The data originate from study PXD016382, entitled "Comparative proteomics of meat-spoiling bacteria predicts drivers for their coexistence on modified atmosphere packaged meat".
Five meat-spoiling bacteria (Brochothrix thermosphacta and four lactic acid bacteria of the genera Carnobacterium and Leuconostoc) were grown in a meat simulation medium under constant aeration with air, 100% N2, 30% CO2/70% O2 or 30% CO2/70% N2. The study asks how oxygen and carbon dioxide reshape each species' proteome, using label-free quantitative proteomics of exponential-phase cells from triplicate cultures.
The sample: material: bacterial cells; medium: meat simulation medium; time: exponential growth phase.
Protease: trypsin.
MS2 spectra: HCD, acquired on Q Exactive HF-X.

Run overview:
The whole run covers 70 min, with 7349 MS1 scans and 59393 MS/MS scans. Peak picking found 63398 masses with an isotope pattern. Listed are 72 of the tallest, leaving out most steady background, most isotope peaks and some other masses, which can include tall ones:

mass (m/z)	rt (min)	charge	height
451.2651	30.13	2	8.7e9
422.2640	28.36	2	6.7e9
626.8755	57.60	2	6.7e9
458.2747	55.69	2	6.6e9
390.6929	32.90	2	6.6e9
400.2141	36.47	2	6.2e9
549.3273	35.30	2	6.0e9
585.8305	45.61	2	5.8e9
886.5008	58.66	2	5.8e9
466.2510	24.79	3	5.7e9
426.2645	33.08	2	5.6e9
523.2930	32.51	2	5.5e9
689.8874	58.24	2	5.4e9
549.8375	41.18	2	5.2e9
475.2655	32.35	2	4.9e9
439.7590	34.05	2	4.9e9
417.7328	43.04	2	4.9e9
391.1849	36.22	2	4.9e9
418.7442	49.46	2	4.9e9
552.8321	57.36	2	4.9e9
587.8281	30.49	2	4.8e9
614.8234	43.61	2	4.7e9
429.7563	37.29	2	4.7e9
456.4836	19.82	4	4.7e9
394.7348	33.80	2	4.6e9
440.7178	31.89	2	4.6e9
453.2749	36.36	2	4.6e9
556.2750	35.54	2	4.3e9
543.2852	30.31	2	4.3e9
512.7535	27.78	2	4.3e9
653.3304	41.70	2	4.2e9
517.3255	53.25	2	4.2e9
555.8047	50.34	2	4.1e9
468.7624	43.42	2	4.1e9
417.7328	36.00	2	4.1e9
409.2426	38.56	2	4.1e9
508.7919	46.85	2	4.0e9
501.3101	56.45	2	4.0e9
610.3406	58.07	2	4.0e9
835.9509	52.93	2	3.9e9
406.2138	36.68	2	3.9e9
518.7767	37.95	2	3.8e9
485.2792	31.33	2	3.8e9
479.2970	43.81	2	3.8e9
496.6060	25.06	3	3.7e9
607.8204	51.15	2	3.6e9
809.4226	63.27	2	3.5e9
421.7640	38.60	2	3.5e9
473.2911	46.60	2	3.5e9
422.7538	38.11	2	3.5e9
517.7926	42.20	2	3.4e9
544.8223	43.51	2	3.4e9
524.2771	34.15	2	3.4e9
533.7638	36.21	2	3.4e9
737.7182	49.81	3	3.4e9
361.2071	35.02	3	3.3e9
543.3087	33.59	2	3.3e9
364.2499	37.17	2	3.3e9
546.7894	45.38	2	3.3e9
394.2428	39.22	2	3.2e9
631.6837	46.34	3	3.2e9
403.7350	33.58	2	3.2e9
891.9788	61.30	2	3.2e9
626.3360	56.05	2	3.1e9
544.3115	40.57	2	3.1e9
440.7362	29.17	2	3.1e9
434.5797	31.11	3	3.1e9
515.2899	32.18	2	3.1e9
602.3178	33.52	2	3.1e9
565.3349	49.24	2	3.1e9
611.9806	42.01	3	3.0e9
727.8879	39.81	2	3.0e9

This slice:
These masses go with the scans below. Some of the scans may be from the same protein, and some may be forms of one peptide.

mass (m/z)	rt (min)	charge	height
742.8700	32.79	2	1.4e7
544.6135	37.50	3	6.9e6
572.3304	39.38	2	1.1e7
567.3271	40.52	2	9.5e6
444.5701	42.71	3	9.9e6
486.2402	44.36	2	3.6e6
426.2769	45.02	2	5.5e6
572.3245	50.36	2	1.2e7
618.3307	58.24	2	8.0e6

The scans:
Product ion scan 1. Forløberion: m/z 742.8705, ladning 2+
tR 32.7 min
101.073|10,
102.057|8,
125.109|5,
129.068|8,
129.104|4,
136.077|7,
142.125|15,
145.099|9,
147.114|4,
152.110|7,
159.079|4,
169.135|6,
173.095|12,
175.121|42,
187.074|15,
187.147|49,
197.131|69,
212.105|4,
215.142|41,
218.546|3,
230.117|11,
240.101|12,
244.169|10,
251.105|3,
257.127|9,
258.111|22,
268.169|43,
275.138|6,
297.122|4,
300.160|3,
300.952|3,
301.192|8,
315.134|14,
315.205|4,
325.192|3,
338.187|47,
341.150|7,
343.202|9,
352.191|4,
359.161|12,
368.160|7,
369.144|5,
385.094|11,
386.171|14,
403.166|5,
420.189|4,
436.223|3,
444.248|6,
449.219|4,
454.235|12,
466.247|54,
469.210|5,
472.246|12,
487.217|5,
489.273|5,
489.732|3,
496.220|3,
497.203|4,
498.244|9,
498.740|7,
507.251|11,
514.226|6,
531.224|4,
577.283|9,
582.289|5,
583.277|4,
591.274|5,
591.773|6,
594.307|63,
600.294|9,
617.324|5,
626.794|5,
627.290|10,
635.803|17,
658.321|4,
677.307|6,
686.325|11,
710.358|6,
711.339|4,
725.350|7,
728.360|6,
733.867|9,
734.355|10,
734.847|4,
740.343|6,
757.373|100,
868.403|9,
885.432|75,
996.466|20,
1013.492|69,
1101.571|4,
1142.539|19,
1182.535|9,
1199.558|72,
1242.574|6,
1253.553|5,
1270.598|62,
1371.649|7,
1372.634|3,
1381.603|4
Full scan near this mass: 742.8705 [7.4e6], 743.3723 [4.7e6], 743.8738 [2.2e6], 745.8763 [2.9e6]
Annotation: immonium Q 101.073; immonium E 102.057; internal AG 129.068; immonium Y 136.077; internal TA-28 145.099; internal GE-28 159.079; internal TA 173.095; y1 175.121; internal GE 187.074; a2 187.147; b2-18 197.131; internal TAG-18 212.105; b2 215.142; internal TAG 230.117; internal EQ-18 240.101; internal QQ 257.127; internal EQ 258.111; b3-18 268.169; internal GEQ-18 297.122; internal GEQ 315.134; a4 315.205; b4-18 325.192; y2 338.187; b4 343.202; internal TAGE 359.161; internal EQQ-18 368.160; internal EQQ 386.171; a5 444.248; y3-17 449.219; b5-18 454.235; y3 466.247; b5 472.246; y7-17^2 498.740; y7^2 507.251; y4-17 577.283; b6-17 583.277; y9-18^2 591.274; y9-17^2 591.773; y4 594.307; y10-18^2 626.794; y10-17^2 627.290; y10^2 635.803; y11^2 686.325; b7-18 710.358; b7-17 711.339; b7 728.360; p-18^2 733.867; p-17^2 734.355; y5-17 740.343; y5 757.373; y6-17 868.403; y6 885.432; y7-17 996.466; y7 1013.492; y8 1142.539; y9-17 1182.535; y9 1199.558; y10 1270.598; y11 1371.649
Match: LTAGEQQYQQYR (prob. 0.99)
From: Probable 2-(5''-triphosphoribosyl)-3'-dephosphocoenzyme-A synthase (citG, A0A9Q3SVP0)

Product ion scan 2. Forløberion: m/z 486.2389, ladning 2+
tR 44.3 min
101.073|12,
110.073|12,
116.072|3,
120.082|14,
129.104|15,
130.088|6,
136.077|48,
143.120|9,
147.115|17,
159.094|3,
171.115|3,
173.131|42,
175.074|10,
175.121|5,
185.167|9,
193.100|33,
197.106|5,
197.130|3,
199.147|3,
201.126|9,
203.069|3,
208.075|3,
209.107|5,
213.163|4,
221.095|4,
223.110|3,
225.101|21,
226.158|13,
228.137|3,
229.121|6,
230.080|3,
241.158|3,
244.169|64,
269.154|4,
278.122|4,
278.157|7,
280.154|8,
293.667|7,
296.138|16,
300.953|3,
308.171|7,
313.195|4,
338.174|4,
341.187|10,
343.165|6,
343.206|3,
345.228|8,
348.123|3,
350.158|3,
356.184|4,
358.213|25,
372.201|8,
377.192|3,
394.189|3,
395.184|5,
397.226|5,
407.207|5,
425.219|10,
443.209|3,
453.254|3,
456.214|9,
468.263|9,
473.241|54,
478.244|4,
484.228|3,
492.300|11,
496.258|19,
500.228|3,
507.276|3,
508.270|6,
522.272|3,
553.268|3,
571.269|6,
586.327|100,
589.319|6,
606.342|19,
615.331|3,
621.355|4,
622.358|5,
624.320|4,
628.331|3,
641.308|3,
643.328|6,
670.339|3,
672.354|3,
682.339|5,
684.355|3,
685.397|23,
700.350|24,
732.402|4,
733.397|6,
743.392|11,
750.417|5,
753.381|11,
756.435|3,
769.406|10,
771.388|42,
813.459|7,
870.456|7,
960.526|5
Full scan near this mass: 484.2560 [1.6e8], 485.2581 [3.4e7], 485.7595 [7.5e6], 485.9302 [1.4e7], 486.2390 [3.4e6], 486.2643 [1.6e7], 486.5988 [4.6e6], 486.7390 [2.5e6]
Annotation: immonium F 120.082; immonium Y 136.077; a2 175.074; y1 175.121; b2 203.069; y3 345.228; b3-18 348.123; y4 492.300; y5-17 589.319; y5 606.342; y6 769.406
Match: DSYNFGLR (prob. 0.90)
From: Probable 2-(5''-triphosphoribosyl)-3'-dephosphocoenzyme-A synthase (citG, A0A9Q3SVP0)

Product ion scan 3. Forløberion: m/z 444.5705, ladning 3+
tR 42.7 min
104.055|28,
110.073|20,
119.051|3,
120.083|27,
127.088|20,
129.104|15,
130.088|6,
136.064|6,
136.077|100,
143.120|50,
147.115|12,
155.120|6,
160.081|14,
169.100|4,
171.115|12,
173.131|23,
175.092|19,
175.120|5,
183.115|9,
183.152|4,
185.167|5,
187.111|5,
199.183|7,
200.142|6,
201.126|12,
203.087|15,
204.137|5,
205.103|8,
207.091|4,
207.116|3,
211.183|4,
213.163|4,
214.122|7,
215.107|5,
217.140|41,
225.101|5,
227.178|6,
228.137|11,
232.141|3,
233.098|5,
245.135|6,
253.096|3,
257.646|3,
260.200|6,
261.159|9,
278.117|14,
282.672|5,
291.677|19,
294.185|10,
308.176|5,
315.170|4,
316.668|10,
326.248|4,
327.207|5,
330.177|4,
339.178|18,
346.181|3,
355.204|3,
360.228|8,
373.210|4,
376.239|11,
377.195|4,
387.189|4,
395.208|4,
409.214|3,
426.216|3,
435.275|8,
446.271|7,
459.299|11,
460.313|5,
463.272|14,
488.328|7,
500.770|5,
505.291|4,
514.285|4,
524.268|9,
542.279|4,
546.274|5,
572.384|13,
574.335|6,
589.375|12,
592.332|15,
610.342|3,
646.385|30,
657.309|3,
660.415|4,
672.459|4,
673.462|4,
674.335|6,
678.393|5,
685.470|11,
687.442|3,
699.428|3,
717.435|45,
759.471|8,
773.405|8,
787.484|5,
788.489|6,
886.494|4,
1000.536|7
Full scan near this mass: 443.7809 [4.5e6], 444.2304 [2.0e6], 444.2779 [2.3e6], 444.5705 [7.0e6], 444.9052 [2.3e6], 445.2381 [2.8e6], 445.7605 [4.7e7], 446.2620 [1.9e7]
Annotation: immonium M 104.055; immonium H 110.073; immonium F 120.083; y1-18 129.104; y1-17 130.088; y1 147.115; a2 205.103; b2 233.098; y2 294.185; y3 409.214; y8^2 500.770; y4 546.274; y5-17 657.309; y5 674.335; y6 773.405; y7 886.494; y8 1000.536
Match: MTVNLVQHDFK (prob. 0.99)
From: Probable 2-(5''-triphosphoribosyl)-3'-dephosphocoenzyme-A synthase (citG, A0A9Q3SVP0)

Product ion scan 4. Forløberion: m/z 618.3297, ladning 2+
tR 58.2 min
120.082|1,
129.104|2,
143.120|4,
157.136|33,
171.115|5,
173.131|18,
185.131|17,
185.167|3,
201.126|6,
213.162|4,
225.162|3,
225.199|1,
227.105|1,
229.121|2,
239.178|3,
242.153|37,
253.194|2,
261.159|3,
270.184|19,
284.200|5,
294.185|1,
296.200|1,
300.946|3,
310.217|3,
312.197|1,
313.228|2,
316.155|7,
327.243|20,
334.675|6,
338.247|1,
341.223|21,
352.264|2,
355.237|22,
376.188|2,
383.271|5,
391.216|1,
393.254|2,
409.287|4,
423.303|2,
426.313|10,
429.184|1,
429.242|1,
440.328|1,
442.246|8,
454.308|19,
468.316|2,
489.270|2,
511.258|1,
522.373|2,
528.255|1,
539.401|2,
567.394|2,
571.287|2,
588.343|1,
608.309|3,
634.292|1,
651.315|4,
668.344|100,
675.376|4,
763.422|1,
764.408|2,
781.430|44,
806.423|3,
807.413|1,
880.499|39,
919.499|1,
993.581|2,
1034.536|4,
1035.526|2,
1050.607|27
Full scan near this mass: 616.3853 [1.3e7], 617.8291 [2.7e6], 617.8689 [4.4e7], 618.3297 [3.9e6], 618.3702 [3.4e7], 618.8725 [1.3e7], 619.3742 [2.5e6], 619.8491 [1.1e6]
Annotation: y1-18 129.104; a2 173.131; b2 201.126; y2 261.159; b3 316.155; y3 376.188; b4 429.242; y4 489.270; y5 588.343; y6 675.376; y7 806.423; y8 919.499; y9 1034.536
Match: SIDLMSVLDNK isolated at M+1 (prob. 0.90)
From: Probable 2-(5''-triphosphoribosyl)-3'-dephosphocoenzyme-A synthase (citG, A0A9Q3SVP0)

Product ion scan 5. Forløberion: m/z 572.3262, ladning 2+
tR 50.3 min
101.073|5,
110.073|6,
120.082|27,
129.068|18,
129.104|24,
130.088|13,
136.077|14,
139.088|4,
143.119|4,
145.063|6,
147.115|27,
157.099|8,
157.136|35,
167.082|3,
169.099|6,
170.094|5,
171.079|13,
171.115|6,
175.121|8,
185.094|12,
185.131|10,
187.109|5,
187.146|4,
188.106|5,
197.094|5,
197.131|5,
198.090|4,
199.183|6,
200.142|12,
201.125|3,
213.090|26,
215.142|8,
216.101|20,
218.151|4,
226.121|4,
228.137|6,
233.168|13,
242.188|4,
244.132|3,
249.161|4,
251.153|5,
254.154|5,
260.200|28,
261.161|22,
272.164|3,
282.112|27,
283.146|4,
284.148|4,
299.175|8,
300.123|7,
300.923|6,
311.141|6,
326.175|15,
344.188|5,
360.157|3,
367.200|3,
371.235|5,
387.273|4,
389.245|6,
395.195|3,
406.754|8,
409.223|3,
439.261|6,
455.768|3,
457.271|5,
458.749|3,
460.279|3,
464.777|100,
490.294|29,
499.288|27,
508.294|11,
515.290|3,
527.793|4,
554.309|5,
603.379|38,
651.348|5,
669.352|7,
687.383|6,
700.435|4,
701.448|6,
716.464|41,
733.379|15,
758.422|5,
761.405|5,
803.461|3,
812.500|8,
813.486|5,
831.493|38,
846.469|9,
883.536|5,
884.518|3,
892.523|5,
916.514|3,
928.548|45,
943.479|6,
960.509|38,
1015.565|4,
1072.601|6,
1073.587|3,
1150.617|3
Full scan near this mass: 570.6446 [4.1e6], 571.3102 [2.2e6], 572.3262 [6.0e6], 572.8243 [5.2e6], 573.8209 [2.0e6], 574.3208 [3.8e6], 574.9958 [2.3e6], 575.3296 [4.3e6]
Annotation: a2 101.073; b2 129.068; y1-18 129.104; y1-17 130.088; internal GS 145.063; y1 147.115; internal SP-28 157.099; internal SP-18 167.082; internal SP 185.094; internal LT-28 187.146; a3 188.106; internal LT-18 197.131; b3-18 198.090; internal PD 213.090; internal LT 215.142; b3 216.101; y2-18 242.188; y2 260.200; internal SPD-18 282.112; internal SPD 300.123; internal PDI 326.175; internal LTE 344.188; y3-18 371.235; y3 389.245; internal PDIL 439.261; y8-18^2 455.768; internal ILTE 457.271; y8^2 464.777; y4 490.294; y9-18^2 499.288; y9^2 508.294; y5 603.379; internal PDILTE 669.352; y6 716.464; y7-18 813.486; y7 831.493; y8 928.548; y10 1072.601
Match: AGSPDILTELK (prob. 0.99)
From: Probable 2-(5''-triphosphoribosyl)-3'-dephosphocoenzyme-A synthase (citG, A0A9Q3SVP0)

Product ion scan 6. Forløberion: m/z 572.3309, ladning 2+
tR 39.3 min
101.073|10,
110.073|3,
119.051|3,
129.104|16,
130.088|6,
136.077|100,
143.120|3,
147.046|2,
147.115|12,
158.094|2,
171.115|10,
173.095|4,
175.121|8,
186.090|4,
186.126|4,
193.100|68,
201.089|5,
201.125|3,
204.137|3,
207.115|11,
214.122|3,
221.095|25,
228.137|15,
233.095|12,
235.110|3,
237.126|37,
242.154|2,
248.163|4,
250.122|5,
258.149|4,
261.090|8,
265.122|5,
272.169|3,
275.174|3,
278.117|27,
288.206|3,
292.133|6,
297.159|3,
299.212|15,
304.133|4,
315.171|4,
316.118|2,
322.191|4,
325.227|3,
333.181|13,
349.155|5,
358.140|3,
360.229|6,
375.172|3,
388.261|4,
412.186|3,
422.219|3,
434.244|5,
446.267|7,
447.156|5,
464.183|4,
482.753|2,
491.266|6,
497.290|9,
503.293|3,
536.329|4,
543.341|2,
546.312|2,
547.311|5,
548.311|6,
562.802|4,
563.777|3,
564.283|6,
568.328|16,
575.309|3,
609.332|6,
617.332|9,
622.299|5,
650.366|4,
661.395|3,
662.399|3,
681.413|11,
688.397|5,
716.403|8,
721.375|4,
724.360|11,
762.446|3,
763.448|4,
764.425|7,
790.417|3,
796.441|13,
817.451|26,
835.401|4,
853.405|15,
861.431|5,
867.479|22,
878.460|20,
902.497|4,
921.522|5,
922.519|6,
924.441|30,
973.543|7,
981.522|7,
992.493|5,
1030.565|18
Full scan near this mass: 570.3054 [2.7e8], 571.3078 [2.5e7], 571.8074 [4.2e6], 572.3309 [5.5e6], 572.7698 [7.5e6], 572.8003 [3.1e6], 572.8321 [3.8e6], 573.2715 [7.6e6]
Annotation: immonium Q 101.073; y1-18 129.104; y1-17 130.088; a2 143.120; y1 147.115; b2 171.115; b3 228.137; y2-17 258.149; y2 275.174; y3 388.261; y4 503.293; y5 617.332; y6 716.403; y7 817.451; y9 973.543; y10 1030.565
Match: IGGVTVNDLQK (prob. 0.90)
From: Probable 2-(5''-triphosphoribosyl)-3'-dephosphocoenzyme-A synthase (citG, A0A9Q3SVP0)
Looks chimeric with: GYAEDYLGEK (2+), giving b2 221.095; b3 292.133; y3 333.181; y4 446.267; y5 609.332; y6 724.360; y7 853.405; y8 924.441

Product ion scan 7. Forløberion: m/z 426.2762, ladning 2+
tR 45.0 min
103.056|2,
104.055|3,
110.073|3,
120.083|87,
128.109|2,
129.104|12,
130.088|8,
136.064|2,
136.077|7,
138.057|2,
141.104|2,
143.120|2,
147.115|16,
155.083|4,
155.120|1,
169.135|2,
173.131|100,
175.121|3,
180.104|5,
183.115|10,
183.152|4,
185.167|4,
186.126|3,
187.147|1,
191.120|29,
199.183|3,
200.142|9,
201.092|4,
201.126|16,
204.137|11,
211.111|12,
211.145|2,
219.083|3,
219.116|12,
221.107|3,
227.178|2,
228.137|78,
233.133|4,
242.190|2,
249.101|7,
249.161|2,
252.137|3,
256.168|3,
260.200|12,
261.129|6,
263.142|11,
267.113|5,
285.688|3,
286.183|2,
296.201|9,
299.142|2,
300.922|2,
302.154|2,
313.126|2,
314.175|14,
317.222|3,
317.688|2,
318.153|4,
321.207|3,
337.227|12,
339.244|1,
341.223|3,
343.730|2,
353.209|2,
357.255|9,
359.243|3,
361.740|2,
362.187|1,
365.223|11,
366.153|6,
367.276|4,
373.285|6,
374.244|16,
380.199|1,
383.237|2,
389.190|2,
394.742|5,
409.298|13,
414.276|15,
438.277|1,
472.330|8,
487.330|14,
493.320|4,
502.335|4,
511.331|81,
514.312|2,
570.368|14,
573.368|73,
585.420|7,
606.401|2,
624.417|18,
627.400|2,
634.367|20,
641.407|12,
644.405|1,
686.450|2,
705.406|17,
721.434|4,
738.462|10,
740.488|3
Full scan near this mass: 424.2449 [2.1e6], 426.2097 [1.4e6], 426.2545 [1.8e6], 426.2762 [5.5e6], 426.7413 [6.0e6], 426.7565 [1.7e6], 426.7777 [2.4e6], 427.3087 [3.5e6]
Annotation: y1-18 129.104; y1-17 130.088; y1 147.115; a2 200.142; b2-17 211.111; b2 228.137; y2-18 242.190; internal PGP 252.137; y5^2 256.168; y2 260.200; y3-18 339.244; b3 341.223; y3 357.255; internal IPGP 365.223; y4 414.276; b4 438.277; y5 511.331; y6 624.417; y7-17 721.434; y7 738.462
Match: LNIPGPIK (prob. 0.99)
From: Probable 2-(5''-triphosphoribosyl)-3'-dephosphocoenzyme-A synthase (citG, A0A9Q3SVP0)
Looks chimeric with: FAM[Oxidation]IGLGK (2+), giving y2 204.137; b2 219.116; y3 317.222; b3 366.153; y4 374.244; y5 487.330; y6 634.367; y7 705.406

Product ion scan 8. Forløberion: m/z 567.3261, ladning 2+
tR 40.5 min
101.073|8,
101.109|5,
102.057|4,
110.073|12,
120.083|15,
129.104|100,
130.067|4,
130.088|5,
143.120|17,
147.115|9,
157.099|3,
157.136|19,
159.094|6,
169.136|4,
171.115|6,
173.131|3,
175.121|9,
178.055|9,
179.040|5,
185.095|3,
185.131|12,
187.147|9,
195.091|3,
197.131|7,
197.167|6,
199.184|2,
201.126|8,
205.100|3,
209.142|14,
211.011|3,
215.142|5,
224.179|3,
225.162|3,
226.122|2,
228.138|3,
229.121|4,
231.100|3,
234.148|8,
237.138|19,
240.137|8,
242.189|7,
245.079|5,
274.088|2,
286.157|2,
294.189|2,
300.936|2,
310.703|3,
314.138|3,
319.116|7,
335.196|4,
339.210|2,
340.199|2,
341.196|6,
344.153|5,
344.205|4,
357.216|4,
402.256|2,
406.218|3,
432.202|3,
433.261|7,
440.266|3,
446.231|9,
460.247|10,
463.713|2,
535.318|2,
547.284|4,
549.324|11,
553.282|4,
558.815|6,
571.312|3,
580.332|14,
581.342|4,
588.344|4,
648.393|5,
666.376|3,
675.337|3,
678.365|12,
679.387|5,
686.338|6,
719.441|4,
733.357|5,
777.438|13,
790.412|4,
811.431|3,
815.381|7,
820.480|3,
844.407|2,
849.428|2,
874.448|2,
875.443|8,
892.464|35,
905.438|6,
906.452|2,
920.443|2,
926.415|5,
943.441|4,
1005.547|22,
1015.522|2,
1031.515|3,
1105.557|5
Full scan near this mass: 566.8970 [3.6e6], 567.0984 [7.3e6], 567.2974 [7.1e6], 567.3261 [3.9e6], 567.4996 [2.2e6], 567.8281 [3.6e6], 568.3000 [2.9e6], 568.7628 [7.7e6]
Annotation: immonium Q 101.073; a1 101.109; immonium E 102.057; immonium F 120.083; y1 175.121; b2-18 224.179; b2-17 225.162; b2 242.189; y2-17 286.157; b3-18 339.210; b3 357.216; y3 402.256; y4 549.324; p-17^2 558.815; y5 678.365; y6 777.438; y7-18 874.448; y7-17 875.443; y7 892.464; y8 1005.547
Match: KLDVEFVQR (prob. 0.99)
From: Probable 2-(5''-triphosphoribosyl)-3'-dephosphocoenzyme-A synthase (citG, A0A9Q3SVP0)

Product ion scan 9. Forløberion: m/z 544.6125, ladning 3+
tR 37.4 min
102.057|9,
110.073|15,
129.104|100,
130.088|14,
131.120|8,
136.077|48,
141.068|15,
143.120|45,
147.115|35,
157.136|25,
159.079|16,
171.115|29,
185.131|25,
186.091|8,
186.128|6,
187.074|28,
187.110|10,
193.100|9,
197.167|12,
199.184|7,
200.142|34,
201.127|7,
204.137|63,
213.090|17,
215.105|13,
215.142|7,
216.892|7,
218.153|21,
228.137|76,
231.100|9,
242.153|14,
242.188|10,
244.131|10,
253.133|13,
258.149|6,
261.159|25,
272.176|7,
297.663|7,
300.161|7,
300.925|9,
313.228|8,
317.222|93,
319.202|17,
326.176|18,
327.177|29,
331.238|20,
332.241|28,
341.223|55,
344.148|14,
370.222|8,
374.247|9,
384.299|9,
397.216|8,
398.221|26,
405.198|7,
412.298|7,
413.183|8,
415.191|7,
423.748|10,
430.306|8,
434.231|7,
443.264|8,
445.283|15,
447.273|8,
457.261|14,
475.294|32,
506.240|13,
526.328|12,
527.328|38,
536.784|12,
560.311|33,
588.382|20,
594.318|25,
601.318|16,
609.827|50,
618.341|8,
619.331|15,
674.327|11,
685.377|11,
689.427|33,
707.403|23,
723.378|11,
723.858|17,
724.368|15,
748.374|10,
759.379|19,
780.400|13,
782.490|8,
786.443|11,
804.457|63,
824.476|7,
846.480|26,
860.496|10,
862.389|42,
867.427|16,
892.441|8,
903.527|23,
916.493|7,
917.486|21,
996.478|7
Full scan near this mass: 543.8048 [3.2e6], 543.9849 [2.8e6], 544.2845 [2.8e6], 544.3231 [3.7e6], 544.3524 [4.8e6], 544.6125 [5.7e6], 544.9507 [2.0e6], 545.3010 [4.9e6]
Annotation: immonium E 102.057; immonium H 110.073; y1-18 129.104; y1-17 130.088; immonium Y 136.077; y1 147.115; b2 186.091; y2-17 244.131; b5-18^2 253.133; y2 261.159; y3 374.247; y4 445.283; b5-17 506.240; y5 560.311; b6-18 618.341; b6-17 619.331; y6 723.378; b7-17 748.374; y7 780.400; y8 867.427; y9 996.478
Match: QGVHTLESGYDAINK (prob. 0.99)
From: Probable 2-(5''-triphosphoribosyl)-3'-dephosphocoenzyme-A synthase (citG, A0A9Q3SVP0)
Looks chimeric with: ADVDTLGVTAK (2+), giving b2 187.074; y2 218.153; y3 319.202; y5 475.294; y6 588.382; y7 689.427; y8 804.457; y9 903.527

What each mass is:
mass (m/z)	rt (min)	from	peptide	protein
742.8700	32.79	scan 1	LTAGEQQYQQYR	citG
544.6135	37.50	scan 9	QGVHTLESGYDAINK	citG
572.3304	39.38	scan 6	IGGVTVNDLQK	citG
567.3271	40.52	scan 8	KLDVEFVQR	citG
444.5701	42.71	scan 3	MTVNLVQHDFK	citG
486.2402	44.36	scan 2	DSYNFGLR	citG
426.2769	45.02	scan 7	LNIPGPIK	citG
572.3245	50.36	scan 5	AGSPDILTELK	citG
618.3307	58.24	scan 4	SIDLMSVLDNK isolated at M+1	citG

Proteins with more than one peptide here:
- Scans 1, 2, 3, 4, 5, 6, 7, 8 and 9: 9 peptides of Probable 2-(5''-triphosphoribosyl)-3'-dephosphocoenzyme-A synthase (citG, A0A9Q3SVP0). These scans cover residues 9-19, 43-50, 57-64, 156-170, 301-311, 316-326, 335-346, 400-410 and 433-441 of its 465 residues.